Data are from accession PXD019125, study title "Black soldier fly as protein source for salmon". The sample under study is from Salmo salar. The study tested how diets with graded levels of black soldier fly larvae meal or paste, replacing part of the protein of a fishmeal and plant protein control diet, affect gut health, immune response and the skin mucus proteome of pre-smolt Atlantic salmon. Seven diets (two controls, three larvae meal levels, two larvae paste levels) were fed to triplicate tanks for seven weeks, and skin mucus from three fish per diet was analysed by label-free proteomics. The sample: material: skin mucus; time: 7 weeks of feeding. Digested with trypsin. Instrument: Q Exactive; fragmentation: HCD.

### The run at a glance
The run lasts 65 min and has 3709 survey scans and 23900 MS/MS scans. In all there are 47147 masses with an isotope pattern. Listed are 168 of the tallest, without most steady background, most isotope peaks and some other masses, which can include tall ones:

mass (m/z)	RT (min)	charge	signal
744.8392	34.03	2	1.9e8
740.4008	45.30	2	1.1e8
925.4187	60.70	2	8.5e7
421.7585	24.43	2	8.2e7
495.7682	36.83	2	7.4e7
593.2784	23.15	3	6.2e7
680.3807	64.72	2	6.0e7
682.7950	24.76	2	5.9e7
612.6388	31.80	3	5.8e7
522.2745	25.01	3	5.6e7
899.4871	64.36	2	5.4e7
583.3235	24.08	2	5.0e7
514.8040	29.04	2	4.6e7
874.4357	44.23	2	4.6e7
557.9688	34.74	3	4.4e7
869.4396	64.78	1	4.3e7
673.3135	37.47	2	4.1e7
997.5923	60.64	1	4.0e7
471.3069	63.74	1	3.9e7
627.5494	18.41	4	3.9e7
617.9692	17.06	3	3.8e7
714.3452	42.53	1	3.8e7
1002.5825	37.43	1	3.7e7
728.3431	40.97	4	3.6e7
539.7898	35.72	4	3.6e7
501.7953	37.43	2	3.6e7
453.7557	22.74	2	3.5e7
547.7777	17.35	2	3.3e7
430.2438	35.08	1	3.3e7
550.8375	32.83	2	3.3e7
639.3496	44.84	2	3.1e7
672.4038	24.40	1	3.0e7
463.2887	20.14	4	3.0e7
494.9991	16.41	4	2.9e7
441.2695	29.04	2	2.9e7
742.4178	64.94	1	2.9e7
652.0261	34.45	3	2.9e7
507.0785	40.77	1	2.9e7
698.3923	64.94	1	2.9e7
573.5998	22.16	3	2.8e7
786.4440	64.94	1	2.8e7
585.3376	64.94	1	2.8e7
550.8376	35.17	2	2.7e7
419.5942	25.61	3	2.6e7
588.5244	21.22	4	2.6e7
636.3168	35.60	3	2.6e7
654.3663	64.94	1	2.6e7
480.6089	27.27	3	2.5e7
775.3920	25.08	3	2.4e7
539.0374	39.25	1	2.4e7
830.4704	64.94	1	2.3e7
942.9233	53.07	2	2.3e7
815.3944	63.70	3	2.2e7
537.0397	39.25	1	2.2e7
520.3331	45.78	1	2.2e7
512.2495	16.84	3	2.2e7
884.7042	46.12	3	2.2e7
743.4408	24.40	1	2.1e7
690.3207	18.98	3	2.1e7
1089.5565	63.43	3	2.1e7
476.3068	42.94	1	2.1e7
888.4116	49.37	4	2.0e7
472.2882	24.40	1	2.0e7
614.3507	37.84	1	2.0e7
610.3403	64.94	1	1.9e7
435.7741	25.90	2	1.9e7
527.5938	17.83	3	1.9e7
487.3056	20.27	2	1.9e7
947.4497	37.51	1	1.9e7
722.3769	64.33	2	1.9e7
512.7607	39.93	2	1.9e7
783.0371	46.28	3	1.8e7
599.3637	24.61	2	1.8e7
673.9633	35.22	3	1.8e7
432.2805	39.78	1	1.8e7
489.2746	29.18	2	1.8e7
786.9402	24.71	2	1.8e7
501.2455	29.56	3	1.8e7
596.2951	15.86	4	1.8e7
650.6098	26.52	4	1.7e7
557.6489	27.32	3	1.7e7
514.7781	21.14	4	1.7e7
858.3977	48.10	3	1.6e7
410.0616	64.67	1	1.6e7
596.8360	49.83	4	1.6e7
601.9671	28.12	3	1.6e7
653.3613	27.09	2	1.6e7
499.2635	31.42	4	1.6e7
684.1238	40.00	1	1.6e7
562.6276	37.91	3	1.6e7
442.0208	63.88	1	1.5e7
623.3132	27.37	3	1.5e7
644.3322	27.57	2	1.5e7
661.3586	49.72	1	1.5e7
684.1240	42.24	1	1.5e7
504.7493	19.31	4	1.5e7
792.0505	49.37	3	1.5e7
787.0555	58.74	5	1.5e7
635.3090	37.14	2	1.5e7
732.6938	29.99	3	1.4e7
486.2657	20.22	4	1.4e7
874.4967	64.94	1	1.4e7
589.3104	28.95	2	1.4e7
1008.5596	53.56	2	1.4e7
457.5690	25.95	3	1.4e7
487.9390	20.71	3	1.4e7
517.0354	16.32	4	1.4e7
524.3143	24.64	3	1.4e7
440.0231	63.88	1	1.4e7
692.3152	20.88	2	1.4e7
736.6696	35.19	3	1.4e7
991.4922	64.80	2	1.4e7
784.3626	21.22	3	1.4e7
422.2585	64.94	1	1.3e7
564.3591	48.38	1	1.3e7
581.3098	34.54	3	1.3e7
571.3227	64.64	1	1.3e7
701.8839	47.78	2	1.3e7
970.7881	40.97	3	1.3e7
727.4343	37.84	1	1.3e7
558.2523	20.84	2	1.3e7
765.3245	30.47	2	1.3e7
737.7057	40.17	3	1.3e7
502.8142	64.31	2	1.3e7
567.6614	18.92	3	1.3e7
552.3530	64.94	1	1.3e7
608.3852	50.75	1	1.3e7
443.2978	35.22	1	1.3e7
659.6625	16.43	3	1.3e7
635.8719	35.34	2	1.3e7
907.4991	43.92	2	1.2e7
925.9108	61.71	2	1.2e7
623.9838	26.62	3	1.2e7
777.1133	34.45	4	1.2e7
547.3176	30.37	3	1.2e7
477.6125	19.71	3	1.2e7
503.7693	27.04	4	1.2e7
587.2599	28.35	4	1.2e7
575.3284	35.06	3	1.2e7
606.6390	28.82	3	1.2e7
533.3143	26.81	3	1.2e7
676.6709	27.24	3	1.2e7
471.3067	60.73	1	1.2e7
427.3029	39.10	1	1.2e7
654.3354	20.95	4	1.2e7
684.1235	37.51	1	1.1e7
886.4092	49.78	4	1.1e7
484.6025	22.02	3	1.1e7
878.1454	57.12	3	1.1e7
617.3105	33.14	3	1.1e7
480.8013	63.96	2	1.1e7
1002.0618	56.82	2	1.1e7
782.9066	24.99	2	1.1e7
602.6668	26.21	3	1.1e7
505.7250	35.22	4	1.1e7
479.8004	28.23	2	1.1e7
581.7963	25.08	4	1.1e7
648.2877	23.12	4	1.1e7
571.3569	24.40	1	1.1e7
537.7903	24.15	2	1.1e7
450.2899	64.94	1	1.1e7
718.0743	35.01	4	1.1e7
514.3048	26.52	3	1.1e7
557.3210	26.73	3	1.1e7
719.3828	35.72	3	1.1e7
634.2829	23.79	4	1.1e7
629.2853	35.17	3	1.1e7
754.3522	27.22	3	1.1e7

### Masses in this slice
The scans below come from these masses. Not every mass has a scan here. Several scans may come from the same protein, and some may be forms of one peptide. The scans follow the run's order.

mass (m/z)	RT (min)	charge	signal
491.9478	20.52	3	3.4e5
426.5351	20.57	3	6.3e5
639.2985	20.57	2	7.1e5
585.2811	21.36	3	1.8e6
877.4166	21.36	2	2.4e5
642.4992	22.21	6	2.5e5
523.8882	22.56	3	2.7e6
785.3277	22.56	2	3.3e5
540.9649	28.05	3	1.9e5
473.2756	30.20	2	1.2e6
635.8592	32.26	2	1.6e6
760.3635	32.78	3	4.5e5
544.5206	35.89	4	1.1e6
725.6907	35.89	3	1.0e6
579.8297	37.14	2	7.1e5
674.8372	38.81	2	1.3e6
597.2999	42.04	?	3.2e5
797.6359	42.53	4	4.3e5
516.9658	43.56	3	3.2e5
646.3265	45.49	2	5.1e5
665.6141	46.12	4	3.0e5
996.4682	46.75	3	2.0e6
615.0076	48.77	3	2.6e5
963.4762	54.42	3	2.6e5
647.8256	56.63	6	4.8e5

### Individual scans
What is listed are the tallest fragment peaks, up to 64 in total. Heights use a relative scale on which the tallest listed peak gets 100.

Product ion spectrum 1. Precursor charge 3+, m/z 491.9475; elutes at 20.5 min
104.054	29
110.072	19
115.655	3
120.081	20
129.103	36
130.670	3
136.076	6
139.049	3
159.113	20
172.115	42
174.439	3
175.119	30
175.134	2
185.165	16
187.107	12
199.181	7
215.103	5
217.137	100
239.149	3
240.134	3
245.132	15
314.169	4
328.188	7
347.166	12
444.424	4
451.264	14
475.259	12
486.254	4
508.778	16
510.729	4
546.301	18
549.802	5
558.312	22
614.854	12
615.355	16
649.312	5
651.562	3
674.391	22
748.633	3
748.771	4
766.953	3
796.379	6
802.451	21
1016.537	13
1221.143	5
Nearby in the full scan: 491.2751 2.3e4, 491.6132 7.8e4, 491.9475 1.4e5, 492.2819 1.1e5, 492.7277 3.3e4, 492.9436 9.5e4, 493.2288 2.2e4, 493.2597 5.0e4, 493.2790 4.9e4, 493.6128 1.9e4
Peak assignments:
  175.119 y1 +R
  347.166 y3 +GD
  475.259 y4 +K
  546.301 y5 +A
  674.391 y6 +K
  802.451 y7 +Q
  451.264 y8^2 +V
  1016.537 y9 +D
  508.778 y9^2
  558.312 y10^2 +V
  614.854 y11^2 +I
  245.132 b2 +MI
  549.802 y10-NH3^2
  217.137 a2
  187.107 int(VD-CO)
  215.103 int(VD)
  314.169 int(VDV)
  328.188 int(IVD)
  104.054 imm. M
  615.355 y11^2 M+1
Top candidate: MIIVDVQKAKGDR picked at isotope +1
Certainty: 0.99
Could also be: n/a
Source protein: Tumor-associated calcium signal transducer 2 (TACD2, B5XFC3)

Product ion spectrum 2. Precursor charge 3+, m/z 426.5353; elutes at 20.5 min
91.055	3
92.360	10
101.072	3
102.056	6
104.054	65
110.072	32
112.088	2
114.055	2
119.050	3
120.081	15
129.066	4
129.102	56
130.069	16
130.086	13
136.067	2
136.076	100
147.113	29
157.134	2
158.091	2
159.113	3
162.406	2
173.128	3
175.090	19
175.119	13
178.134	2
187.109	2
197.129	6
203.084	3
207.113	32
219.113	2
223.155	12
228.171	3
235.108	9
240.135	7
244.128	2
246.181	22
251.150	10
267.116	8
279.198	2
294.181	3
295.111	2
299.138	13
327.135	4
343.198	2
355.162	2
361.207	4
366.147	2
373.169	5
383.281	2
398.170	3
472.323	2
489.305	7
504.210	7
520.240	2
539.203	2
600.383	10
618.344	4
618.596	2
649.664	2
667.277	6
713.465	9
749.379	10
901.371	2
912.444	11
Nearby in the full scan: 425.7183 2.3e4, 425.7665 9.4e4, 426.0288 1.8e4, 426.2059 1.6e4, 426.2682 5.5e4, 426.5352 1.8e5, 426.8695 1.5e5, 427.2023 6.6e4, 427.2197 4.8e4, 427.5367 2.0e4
Peak assignments:
  147.113 y1 +K
  246.181 y2 +V
  361.207 y3 +D
  489.305 y4 +K
  618.344 y5 +E
  749.379 y6 +M
  912.444 y7 +Y
  203.084 b2 +MA
  366.147 b3 +Y
  129.102 y1-H2O
  130.086 y1-NH3
  228.171 y2-H2O
  343.198 y3-H2O
  175.090 a2
  207.113 int(AY-CO)
  235.108 int(AY)
  244.128 int(KD)
  267.116 int(YM-CO)
  295.111 int(YM)
  299.138 int(YY-CO)
  327.135 int(YY)
  355.162 int(EKD-H2O)
  373.169 int(EKD)
  398.170 int(AYY)
  504.210 int(MEKD)
  102.056 imm. E
  104.054 imm. M
  136.076 imm. Y
Top candidate: MAYYMEKDVK
Certainty: 0.99
Could also be: n/a
Source protein: Tumor-associated calcium signal transducer 2 (TACD2, B5XFC3)

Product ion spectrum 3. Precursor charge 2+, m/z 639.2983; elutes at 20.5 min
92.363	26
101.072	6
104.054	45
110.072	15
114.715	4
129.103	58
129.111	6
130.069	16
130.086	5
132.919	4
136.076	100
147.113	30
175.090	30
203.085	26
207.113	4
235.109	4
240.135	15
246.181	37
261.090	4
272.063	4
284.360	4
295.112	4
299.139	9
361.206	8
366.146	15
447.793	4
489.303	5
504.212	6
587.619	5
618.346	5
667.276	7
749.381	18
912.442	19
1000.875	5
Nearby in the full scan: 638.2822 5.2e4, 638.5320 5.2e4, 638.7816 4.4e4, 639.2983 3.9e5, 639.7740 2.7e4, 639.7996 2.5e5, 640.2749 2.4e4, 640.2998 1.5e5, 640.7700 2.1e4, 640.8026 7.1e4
The same neutral mass as scan 2, in a different charge state and at about the same time. Shared peaks include that scan's b3, y1, y2, y3, y4, y5, y6 and y7.
Peak assignments:
  147.113 y1 +K
  246.181 y2 +V
  361.206 y3 +D
  489.303 y4 +K
  618.346 y5 +E
  749.381 y6 +M
  912.442 y7 +Y
  203.085 b2 +MA
  366.146 b3 +Y
  129.103 y1-H2O
  130.086 y1-NH3
  175.090 a2
  207.113 int(AY-CO)
  235.109 int(AY)
  261.090 int(ME)
  295.112 int(YM)
  504.212 int(MEKD)
  104.054 imm. M
  136.076 imm. Y
Top candidate: MAYYMEKDVK
Certainty: 0.99
Could also be: n/a
Source protein: Tumor-associated calcium signal transducer 2 (TACD2, B5XFC3)

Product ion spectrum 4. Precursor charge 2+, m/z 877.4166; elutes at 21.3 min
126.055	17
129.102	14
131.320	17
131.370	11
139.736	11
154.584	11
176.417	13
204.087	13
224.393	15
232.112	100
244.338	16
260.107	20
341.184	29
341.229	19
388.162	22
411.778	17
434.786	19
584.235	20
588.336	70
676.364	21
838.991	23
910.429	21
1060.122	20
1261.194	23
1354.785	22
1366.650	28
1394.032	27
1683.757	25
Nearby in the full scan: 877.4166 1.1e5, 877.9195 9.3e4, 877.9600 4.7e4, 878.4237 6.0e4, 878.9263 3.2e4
Peak assignments:
  588.336 y5
  1366.650 y12
  260.107 b2 +C[Carbamidomethyl]V
  388.162 b3 +Q
  129.102 y1-H2O
  232.112 a2
  341.184 int(PDK)
Top candidate: C[Carbamidomethyl]VQTSC[Carbamidomethyl]VVTMPDKTK
Certainty: 0.60
Could also be: n/a
Source protein: Intestinal mucin-like protein (LOC106587441, A0ABM3E130), if the peptide is right

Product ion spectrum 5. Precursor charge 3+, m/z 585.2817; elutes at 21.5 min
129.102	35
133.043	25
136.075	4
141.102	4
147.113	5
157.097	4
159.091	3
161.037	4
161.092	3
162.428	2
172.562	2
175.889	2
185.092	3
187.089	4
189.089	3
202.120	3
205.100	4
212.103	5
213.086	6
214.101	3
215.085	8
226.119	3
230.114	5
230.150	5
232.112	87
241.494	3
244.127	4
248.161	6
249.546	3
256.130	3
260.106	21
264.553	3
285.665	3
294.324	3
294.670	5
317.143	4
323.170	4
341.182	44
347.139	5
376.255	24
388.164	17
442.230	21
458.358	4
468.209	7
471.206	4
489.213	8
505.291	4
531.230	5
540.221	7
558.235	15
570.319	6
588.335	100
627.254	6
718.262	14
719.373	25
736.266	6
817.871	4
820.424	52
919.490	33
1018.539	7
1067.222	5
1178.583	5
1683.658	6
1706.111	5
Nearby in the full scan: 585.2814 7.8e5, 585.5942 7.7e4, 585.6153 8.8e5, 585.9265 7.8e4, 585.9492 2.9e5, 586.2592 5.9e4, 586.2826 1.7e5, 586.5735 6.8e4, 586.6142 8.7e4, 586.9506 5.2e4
Peak assignments:
  147.113 y1 +K
  248.161 y2 +T
  376.255 y3 +K
  588.335 y5 +PD
  294.670 y5^2
  719.373 y6 +M
  820.424 y7 +T
  919.490 y8 +V
  1178.583 y10 +C[Carbamidomethyl]V
  260.106 b2 +C[Carbamidomethyl]V
  388.164 b3 +Q
  489.213 b4 +T
  736.266 b6 +SC[Carbamidomethyl]
  129.102 y1-H2O
  230.150 y2-H2O
  570.319 y5-H2O
  285.665 y5-H2O^2
  471.206 b4-H2O
  558.235 b5-H2O
  718.262 b6-H2O
  133.043 a1
  232.112 a2
  185.092 int(PD-CO)
  202.120 int(QT-CO)
  212.103 int(QT-H2O)
  213.086 int(PD)
  230.114 int(QT)
  244.127 int(DK)
  317.143 int(QTS)
  341.182 int(PDK)
  347.139 int(SC[Carbamidomethyl]V)
  442.230 int(PDKT)
Top candidate: C[Carbamidomethyl]VQTSC[Carbamidomethyl]VVTMPDKTK
Certainty: 0.99
Could also be: n/a
Source protein: Intestinal mucin-like protein (LOC106587441, A0ABM3E130)

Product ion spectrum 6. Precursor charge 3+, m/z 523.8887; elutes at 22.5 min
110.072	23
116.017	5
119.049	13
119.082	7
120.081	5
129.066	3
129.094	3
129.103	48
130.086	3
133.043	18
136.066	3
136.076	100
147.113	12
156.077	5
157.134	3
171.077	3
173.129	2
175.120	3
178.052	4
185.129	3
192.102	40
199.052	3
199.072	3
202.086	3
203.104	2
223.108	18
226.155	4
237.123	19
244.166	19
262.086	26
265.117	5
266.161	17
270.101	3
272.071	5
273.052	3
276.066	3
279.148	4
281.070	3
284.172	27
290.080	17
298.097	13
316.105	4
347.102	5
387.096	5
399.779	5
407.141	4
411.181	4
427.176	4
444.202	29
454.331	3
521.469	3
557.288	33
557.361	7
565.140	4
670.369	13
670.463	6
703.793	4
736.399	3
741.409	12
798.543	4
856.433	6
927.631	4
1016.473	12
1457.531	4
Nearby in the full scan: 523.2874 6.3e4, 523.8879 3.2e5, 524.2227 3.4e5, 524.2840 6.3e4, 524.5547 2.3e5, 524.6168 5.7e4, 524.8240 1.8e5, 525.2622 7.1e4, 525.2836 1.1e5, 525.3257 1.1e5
Peak assignments:
  147.113 y1 +K
  284.172 y2 +H
  444.202 y3 +C[Carbamidomethyl]
  557.288 y4 +L
  279.148 y4^2
  670.369 y5 +L
  741.409 y6 +A
  856.433 y7 +D
  1016.473 y8 +C[Carbamidomethyl]
  703.793 y11^2 +TC[Carbamidomethyl]E
  265.117 b2 +YT
  129.103 y1-H2O
  130.086 y1-NH3
  266.161 y2-H2O
  427.176 y3-NH3
  407.141 b3-H2O
  237.123 a2
  157.134 int(AL-CO)
  185.129 int(AL)
  262.086 int(TC[Carbamidomethyl])
  270.101 int(C[Carbamidomethyl]H-CO)
  272.071 int(C[Carbamidomethyl]E-H2O)
  276.066 int(C[Carbamidomethyl]D)
  290.080 int(C[Carbamidomethyl]E)
  298.097 int(C[Carbamidomethyl]H)
  347.102 int(C[Carbamidomethyl]DA)
  411.181 int(LC[Carbamidomethyl]H)
  565.140 int(C[Carbamidomethyl]EC[Carbamidomethyl]D)
  110.072 imm. H
  133.043 imm. C(cam)
  136.076 imm. Y
Top candidate: YTC[Carbamidomethyl]EC[Carbamidomethyl]DALLC[Carbamidomethyl]HK
Certainty: 0.99
Could also be: n/a
Source protein: Intestinal mucin-like protein (LOC106587441, A0ABM3E130)

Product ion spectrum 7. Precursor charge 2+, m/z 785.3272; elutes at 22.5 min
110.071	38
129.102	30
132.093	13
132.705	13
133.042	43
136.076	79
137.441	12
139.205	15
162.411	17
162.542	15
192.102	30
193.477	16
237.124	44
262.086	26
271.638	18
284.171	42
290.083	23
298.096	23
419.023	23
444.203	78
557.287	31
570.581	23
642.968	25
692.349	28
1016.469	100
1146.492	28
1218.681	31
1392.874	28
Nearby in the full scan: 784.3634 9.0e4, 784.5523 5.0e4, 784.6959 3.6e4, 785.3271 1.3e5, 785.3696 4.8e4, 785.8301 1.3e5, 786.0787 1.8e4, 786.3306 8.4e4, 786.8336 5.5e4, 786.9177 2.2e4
Same neutral mass as scan 6, in a different charge state and at about the same time. Recurring here: scan 6's y2, y3, y4 and y8.
Peak assignments:
  284.171 y2 +HK
  444.203 y3 +C[Carbamidomethyl]
  557.287 y4 +L
  1016.469 y8
  129.102 y1-H2O
  237.124 a2
  262.086 int(TC[Carbamidomethyl])
  298.096 int(C[Carbamidomethyl]H)
  110.071 imm. H
  133.042 imm. C(cam)
  136.076 imm. Y
Top candidate: YTC[Carbamidomethyl]EC[Carbamidomethyl]DALLC[Carbamidomethyl]HK
Certainty: 0.90
Could also be: n/a
Source protein: Intestinal mucin-like protein (LOC106587441, A0ABM3E130)

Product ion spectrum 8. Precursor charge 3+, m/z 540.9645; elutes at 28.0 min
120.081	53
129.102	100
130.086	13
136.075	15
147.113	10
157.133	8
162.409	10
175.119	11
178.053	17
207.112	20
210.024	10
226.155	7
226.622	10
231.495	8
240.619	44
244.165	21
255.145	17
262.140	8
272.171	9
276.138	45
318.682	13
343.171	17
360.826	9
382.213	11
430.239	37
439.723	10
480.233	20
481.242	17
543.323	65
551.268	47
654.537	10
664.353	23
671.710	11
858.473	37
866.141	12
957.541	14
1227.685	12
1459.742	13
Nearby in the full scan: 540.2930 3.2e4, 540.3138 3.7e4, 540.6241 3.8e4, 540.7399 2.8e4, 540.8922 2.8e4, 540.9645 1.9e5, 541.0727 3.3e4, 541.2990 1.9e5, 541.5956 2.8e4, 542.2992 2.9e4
Peak assignments:
  175.119 y1 +R
  272.171 y2 +P
  430.239 y4 +SA
  543.323 y5 +L
  858.473 y8 +DTV
  957.541 y9 +V
  343.171 b3 +RAD
  480.233 b4 +H
  240.619 b4^2
  551.268 b5 +A
  276.138 b5^2
  664.353 b6 +I
  382.213 b7^2 +V
  439.723 b8^2 +D
  255.145 y2-NH3
  207.112 y4-NH3^2
  481.242 b9-H2O^2
Top candidate: RADHAIVDTVLSAPR
Certainty: 0.99
Could also be: n/a
Source protein: Integrin beta (LOC106578871, A0ABM3DHN3)

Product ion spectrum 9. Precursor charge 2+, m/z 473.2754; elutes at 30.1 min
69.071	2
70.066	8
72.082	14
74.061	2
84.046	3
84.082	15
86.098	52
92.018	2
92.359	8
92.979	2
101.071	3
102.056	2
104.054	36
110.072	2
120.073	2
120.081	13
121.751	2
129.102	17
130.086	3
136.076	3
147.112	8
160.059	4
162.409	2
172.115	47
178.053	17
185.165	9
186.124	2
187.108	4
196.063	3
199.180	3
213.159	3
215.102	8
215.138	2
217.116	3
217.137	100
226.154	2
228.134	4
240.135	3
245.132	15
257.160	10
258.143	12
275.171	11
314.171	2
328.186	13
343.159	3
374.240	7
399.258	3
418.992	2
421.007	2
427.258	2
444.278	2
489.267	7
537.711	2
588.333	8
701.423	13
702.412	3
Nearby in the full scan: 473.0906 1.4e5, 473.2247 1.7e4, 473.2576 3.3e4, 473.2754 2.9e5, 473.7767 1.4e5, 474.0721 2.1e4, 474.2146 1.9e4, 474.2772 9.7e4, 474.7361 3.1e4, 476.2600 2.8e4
Peak assignments:
  147.112 y1 +K
  275.171 y2 +Q
  374.240 y3 +V
  489.267 y4 +D
  588.333 y5 +V
  701.423 y6 +I
  245.132 b2 +MI
  129.102 y1-H2O
  130.086 y1-NH3
  257.160 y2-H2O
  258.143 y2-NH3
  217.137 a2
  185.165 int(IV-CO)
  187.108 int(VD-CO)
  213.159 int(IV)
  215.102 int(VD)
  228.134 int(VQ)
  314.171 int(VDV)
  328.186 int(IVD)
  343.159 int(DVQ)
  427.258 int(IVDV)
  72.082 imm. V
  84.046 imm. Q-NH3
  84.082 imm. K-NH3
  86.098 imm. L/I
  101.071 imm. Q
  104.054 imm. M
Top candidate: MIIVDVQK
Certainty: 0.99
Could also be: n/a
Source protein: Tumor-associated calcium signal transducer 2 (TACD2, B5XFC3)

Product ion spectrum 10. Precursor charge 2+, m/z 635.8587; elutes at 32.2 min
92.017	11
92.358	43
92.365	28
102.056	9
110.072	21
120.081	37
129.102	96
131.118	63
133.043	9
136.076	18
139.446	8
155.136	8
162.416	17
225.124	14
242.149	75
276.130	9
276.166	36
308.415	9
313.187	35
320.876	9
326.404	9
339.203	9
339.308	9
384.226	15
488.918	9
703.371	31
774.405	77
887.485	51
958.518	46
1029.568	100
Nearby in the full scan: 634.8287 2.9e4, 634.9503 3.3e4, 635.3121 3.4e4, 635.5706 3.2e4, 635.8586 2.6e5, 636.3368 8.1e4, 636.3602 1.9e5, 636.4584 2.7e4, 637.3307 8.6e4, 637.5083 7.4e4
Peak assignments:
  276.166 y2 +TR
  703.371 y6
  774.405 y7 +A
  887.485 y8 +I
  958.518 y9 +A
  1029.568 y10 +A
  242.149 b2 +LQ
  313.187 b3 +A
  384.226 b4 +A
  225.124 b2-NH3
  102.056 imm. E
Top candidate: LQAAIANAIETR
Certainty: 0.99
Could also be: n/a
Source protein: Tumor-associated calcium signal transducer 2 (TACD2, B5XFC3)

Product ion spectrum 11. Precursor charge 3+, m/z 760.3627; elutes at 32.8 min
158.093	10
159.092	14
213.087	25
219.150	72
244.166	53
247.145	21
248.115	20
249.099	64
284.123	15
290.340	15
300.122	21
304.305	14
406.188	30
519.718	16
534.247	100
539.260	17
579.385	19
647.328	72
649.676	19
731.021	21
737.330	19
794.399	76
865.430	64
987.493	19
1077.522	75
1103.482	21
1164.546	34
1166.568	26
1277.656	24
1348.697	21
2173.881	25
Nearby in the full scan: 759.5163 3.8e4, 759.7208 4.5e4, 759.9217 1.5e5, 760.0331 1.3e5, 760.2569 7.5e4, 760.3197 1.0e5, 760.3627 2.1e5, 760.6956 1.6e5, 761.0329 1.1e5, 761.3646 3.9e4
Peak assignments:
  406.188 y3 +AC[Carbamidomethyl]R
  534.247 y4 +Q
  647.328 y5 +I
  794.399 y6 +F
  865.430 y7 +A
  1077.522 y9 +PD
  539.260 y9^2
  1164.546 y10 +S
  247.145 b2 +VF
  158.093 y1-NH3
  219.150 a2
  213.087 int(PD)
  284.123 int(PDA)
  300.122 int(SPD)
Top candidate: VFEEC[Carbamidomethyl]HKAISPDAFIQAC[Carbamidomethyl]R picked at isotope +1
Certainty: 0.90
Could also be: n/a
Source protein: Intestinal mucin-like protein (LOC106587441, A0ABM3E130)

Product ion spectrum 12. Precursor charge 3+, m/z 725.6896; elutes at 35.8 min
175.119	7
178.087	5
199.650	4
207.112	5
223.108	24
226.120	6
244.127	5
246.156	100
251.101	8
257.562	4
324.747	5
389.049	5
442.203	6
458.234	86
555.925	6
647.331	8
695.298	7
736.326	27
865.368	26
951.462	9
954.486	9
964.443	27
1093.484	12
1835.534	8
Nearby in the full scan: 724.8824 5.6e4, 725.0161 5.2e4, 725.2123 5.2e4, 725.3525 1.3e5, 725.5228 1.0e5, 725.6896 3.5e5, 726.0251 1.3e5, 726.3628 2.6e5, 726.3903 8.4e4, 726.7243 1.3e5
Peak assignments:
  175.119 y1 +R
  246.156 y2 +A
  458.234 y4 +PD
  736.326 y6 +YD
  865.368 y7 +E
  964.443 y8 +V
  1093.484 y9 +E
  251.101 b2 +YS
  954.486 b8
  647.331 b11-NH3^2
  223.108 a2
  244.127 int(DK)
Top candidate: YSFDKTLVKEVEYDPDAR
Certainty: 0.99
Could also be: n/a
Source protein: Tumor-associated calcium signal transducer 2 (TACD2, B5XFC3)

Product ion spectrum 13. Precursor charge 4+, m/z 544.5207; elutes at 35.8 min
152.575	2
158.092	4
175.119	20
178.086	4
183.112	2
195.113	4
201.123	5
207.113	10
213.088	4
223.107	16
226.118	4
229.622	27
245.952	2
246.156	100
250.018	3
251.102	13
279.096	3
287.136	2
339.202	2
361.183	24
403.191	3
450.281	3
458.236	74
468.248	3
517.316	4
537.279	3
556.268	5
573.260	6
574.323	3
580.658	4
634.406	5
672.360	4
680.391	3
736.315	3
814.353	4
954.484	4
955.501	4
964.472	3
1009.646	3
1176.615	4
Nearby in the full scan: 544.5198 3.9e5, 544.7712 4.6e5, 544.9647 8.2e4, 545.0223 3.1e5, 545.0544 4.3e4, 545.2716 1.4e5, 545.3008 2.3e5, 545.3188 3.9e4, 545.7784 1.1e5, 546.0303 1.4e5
The same neutral mass as scan 12, at another charge and at about the same time. Shared peaks include that scan's b2, b8, y1, y2 and y4.
Peak assignments:
  175.119 y1 +R
  246.156 y2 +A
  361.183 y3 +D
  458.236 y4 +P
  229.622 y4^2
  573.260 y5 +D
  287.136 y5^2
  251.102 b2 +YS
  954.484 b8
  158.092 y1-NH3
  223.107 a2
  213.088 int(DP)
  279.096 int(YD)
Top candidate: YSFDKTLVKEVEYDPDAR
Certainty: 0.90
Could also be: n/a
Source protein: Tumor-associated calcium signal transducer 2 (TACD2, B5XFC3)

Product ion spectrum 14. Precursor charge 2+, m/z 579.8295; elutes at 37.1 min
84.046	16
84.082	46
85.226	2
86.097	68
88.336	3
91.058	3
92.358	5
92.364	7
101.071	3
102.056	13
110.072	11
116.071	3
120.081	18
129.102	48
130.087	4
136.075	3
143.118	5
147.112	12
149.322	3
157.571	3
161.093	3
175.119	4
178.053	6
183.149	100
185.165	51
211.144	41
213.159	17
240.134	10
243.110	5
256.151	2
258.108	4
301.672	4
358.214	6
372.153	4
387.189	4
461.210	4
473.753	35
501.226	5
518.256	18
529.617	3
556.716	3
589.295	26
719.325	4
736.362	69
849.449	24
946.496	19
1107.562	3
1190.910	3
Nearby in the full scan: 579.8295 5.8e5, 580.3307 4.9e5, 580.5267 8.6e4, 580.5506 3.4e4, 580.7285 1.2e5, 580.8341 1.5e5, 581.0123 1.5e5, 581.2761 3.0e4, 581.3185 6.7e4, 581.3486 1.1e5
Peak assignments:
  147.112 y1 +K
  518.256 y4 +NQE
  589.295 y5 +A
  736.362 y6 +F
  849.449 y7 +L
  946.496 y8 +P
  473.753 y8^2
  213.159 b2 +VL
  129.102 y1-H2O
  130.087 y1-NH3
  387.189 y3-NH3
  501.226 y4-NH3
  185.165 a2
  183.149 int(LP-CO)
  211.144 int(LP)
  243.110 int(NQ)
  258.108 int(QE)
  358.214 int(PLF)
  372.153 int(NQE)
  461.210 int(FANQ)
  84.046 imm. E-H2O
  84.082 imm. K-NH3
  86.097 imm. L/I
  101.071 imm. Q
  102.056 imm. E
  120.081 imm. F
Top candidate: VLPLFANQEK
Certainty: 0.99
Could also be: n/a
Source protein: Tumor-associated calcium signal transducer 2 (TACD2, B5XFC3)

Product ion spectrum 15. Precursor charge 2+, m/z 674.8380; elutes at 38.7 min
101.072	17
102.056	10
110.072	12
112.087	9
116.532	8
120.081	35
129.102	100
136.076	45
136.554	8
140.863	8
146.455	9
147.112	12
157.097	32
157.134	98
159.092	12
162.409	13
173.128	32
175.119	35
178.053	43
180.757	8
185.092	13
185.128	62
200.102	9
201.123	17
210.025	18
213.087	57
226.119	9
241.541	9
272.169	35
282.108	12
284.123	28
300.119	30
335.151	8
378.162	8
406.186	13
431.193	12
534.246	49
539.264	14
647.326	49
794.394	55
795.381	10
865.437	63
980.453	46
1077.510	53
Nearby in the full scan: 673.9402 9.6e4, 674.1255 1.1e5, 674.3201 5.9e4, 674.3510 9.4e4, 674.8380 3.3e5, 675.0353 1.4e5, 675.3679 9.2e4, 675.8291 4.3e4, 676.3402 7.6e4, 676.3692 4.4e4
Peak assignments:
  175.119 y1 +R
  335.151 y2 +C[Carbamidomethyl]
  406.186 y3 +A
  534.246 y4 +Q
  647.326 y5 +I
  794.394 y6 +F
  865.437 y7 +A
  980.453 y8 +D
  1077.510 y9 +P
  539.264 y9^2
  185.128 b2 +AI
  157.134 a2
  157.097 int(SP-CO)
  173.128 int(IS-CO)
  185.092 int(SP)
  200.102 int(QA)
  201.123 int(IS)
  213.087 int(PD)
  282.108 int(SPD-H2O)
  284.123 int(PDA)
  300.119 int(SPD)
  431.193 int(PDAF)
  101.072 imm. Q
  112.087 imm. R-NH3
  120.081 imm. F
Top candidate: AISPDAFIQAC[Carbamidomethyl]R
Certainty: 0.99
Could also be: n/a
Source protein: Intestinal mucin-like protein (LOC106587441, A0ABM3E130)

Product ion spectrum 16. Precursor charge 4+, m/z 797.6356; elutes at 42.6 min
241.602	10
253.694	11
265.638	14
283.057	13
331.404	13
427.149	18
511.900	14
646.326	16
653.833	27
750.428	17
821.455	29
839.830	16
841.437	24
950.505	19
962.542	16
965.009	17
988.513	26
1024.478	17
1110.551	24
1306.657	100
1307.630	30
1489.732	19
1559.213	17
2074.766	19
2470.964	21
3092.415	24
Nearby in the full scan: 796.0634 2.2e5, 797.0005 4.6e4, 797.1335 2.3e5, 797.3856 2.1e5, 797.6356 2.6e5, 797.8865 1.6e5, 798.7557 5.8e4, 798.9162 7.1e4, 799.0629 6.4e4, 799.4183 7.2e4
Peak assignments:
  750.428 y7
  821.455 y8 +A
  950.505 y9 +E
  1110.551 y10 +C[Carbamidomethyl]
  1306.657 y12 +PV
  653.833 y12^2
  841.437 b9
  988.513 b10 +F
Top candidate: TGGKPVETAFVDNDGIYDPVC[Carbamidomethyl]EATGAFRAK picked at isotope +2
Certainty: 0.55
Could also be: n/a
Source protein: Tumor-associated calcium signal transducer 2 (TACD2, B5XFC3), if the peptide is right

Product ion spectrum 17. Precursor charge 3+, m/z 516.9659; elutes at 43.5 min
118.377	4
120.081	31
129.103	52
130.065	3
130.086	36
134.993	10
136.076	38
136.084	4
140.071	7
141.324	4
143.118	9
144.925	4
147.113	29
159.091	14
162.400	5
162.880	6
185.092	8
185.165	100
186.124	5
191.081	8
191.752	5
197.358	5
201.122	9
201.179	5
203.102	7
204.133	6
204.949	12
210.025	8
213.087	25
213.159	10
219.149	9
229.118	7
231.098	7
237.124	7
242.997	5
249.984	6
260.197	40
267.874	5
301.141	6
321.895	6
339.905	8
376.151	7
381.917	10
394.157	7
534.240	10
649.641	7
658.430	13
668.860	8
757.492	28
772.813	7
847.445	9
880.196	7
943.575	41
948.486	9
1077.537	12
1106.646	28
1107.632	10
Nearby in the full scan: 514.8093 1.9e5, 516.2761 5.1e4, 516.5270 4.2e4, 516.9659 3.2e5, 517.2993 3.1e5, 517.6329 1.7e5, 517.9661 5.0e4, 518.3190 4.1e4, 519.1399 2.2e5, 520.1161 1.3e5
Peak assignments:
  147.113 y1 +K
  260.197 y2 +L
  658.430 y5 +RLE
  757.492 y6 +V
  943.575 y7 +W
  1106.646 y8 +Y
  668.860 y10^2 +ET
  213.159 b2 +LV
  129.103 y1-H2O
  130.086 y1-NH3
  185.165 a2
  201.122 int(VE-CO)
  203.102 int(ET-CO)
  213.087 int(ET-H2O)
  229.118 int(VE)
  231.098 int(ET)
  136.076 imm. Y
  159.091 imm. W
Top candidate: LVETYWVRLELK
Certainty: 0.99
Could also be: n/a
Source protein: Tumor-associated calcium signal transducer 2 (TACD2, B5XFC3)

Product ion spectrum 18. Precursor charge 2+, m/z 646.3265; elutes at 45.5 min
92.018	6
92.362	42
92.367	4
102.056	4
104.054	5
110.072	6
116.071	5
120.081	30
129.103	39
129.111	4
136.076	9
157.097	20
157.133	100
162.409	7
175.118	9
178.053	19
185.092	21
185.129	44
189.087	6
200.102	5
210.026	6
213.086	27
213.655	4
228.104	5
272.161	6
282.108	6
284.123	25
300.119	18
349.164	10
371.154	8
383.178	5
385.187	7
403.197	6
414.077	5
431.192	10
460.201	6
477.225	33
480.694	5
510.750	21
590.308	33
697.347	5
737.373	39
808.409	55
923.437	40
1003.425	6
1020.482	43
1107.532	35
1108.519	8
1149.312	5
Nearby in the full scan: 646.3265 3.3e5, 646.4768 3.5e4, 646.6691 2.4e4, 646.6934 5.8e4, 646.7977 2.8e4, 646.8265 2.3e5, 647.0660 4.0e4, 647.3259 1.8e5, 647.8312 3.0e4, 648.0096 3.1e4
Against scan 15, this peptide measures about 57.02 Da lighter. Recurring here: scan 15's b2 and y1. Shifted by that mass: scan 15's y3 to 349.164, y4 to 477.225, y5 to 590.308, y6 to 737.373, y7 to 808.409.
Peak assignments:
  175.118 y1 +R
  349.164 y3 +AC
  477.225 y4 +Q
  590.308 y5 +I
  737.373 y6 +F
  808.409 y7 +A
  923.437 y8 +D
  1020.482 y9 +P
  510.750 y9^2
  1107.532 y10 +S
  185.129 b2 +AI
  272.161 b3 +S
  460.201 y4-NH3
  157.133 a2
  157.097 int(SP-CO)
  185.092 int(SP)
  200.102 int(QA)
  213.086 int(PD)
  282.108 int(SPD-H2O)
  284.123 int(PDA)
  300.119 int(SPD)
  371.154 int(SPDA)
  431.192 int(PDAF)
  120.081 imm. F
Top candidate: AISPDAFIQACR
Certainty: 0.99
Could also be: n/a
Source protein: Intestinal mucin-like protein (LOC106587441, A0ABM3E130)

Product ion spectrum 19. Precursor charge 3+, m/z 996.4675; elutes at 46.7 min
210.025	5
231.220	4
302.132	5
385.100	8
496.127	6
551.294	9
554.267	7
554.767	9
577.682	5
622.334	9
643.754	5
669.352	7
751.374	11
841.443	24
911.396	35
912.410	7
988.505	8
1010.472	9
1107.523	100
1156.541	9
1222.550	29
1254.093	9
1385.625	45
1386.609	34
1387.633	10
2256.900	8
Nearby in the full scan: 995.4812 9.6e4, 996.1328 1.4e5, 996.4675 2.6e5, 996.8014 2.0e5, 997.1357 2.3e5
Peak assignments:
  551.294 y5
  622.334 y6 +A
  751.374 y7 +E
  911.396 y8 +C[Carbamidomethyl]
  1010.472 y9 +V
  1107.523 y10 +P
  554.267 y10^2
  1222.550 y11 +D
  1385.625 y12 +Y
  669.352 b7
  841.443 b9 +TA
  988.505 b10 +F
  554.767 y10^2 M+1
Top candidate: TGGKPVETAFVDNDGIYDPVC[Carbamidomethyl]EATGAFR picked at isotope +1
Certainty: 0.90
Could also be: n/a
Source protein: Tumor-associated calcium signal transducer 2 (TACD2, B5XFC3)

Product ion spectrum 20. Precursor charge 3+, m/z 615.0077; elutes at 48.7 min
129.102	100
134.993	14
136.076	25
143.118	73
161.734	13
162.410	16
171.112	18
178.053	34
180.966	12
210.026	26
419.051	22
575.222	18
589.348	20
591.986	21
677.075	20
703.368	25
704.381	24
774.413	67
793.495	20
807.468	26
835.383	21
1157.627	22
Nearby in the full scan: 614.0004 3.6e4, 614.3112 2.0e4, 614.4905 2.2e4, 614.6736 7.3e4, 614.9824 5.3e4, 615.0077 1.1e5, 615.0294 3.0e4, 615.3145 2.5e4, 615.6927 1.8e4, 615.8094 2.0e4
Peak assignments:
  703.368 y6
  774.413 y7 +A
  1157.627 y11
  171.112 b2 +AV
  143.118 a2
Top candidate: AVDASKLQAAIANAIETR picked at isotope +1
Certainty: 0.60
Could also be: n/a
Source protein: Tumor-associated calcium signal transducer 2 (TACD2, B5XFC3), if the peptide is right

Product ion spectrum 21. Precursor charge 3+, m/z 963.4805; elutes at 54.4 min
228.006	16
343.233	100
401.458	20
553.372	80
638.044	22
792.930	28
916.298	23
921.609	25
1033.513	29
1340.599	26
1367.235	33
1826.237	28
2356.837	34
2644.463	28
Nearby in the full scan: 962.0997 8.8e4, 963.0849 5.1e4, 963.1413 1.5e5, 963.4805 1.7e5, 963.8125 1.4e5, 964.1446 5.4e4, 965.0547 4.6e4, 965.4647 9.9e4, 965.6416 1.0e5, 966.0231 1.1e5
Peak assignments:
  343.233 y3 +PVK
  553.372 y5 +PL
  921.609 y9
Top candidate: NGESWQLNSC[Carbamidomethyl]TTAIC[Carbamidomethyl]QDGIVVPLPVK picked at isotope +2
Certainty: 0.55
Could also be: n/a
Source protein: Intestinal mucin-like protein (LOC106587441, A0ABM3E130), if the peptide is right

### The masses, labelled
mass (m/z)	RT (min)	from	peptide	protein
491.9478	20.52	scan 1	MIIVDVQKAKGDR picked at isotope +1	TACD2
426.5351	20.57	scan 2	MAYYMEKDVK	TACD2
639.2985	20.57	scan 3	MAYYMEKDVK	TACD2
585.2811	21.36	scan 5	C[Carbamidomethyl]VQTSC[Carbamidomethyl]VVTMPDKTK	Intestinal mucin-like protein (A0ABM3E130)
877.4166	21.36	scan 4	C[Carbamidomethyl]VQTSC[Carbamidomethyl]VVTMPDKTK (uncertain)	Intestinal mucin-like protein (A0ABM3E130), if the peptide is right
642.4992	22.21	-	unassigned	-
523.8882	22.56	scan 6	YTC[Carbamidomethyl]EC[Carbamidomethyl]DALLC[Carbamidomethyl]HK	Intestinal mucin-like protein (A0ABM3E130)
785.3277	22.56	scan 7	YTC[Carbamidomethyl]EC[Carbamidomethyl]DALLC[Carbamidomethyl]HK	Intestinal mucin-like protein (A0ABM3E130)
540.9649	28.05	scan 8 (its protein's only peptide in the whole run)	RADHAIVDTVLSAPR	Integrin beta (A0ABM3DHN3) (rests on one peptide)
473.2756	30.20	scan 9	MIIVDVQK	TACD2
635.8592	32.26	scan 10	LQAAIANAIETR	TACD2
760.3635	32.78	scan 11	VFEEC[Carbamidomethyl]HKAISPDAFIQAC[Carbamidomethyl]R picked at isotope +1	Intestinal mucin-like protein (A0ABM3E130)
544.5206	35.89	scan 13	YSFDKTLVKEVEYDPDAR	TACD2
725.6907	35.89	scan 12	YSFDKTLVKEVEYDPDAR	TACD2
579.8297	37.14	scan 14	VLPLFANQEK	TACD2
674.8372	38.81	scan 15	AISPDAFIQAC[Carbamidomethyl]R	Intestinal mucin-like protein (A0ABM3E130)
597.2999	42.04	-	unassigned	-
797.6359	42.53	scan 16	TGGKPVETAFVDNDGIYDPVC[Carbamidomethyl]EATGAFRAK picked at isotope +2 (uncertain)	TACD2, if the peptide is right
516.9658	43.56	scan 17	LVETYWVRLELK	TACD2
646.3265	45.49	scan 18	AISPDAFIQACR	Intestinal mucin-like protein (A0ABM3E130)
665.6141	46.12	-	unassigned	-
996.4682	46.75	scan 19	TGGKPVETAFVDNDGIYDPVC[Carbamidomethyl]EATGAFR picked at isotope +1	TACD2
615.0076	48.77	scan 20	AVDASKLQAAIANAIETR picked at isotope +1 (uncertain)	TACD2, if the peptide is right
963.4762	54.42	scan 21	NGESWQLNSC[Carbamidomethyl]TTAIC[Carbamidomethyl]QDGIVVPLPVK picked at isotope +2 (uncertain)	Intestinal mucin-like protein (A0ABM3E130), if the peptide is right
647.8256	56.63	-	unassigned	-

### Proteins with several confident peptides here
- Scans 1, 2, 3, 9, 10, 12, 13, 14, 17 and 19: 8 peptides of Tumor-associated calcium signal transducer 2 (TACD2, B5XFC3). These scans cover residues 76-103, 136-147, 160-202 and 209-228 of its 303 residues. Scans 16 and 20 may belong here too.
- Scans 5, 6, 7, 11, 15 and 18: 4 peptides of Intestinal mucin-like protein (LOC106587441, A0ABM3E130). These scans cover residues 454-472, 639-650 and 746-760 of its 932 residues. Scans 4 and 21 may belong here too.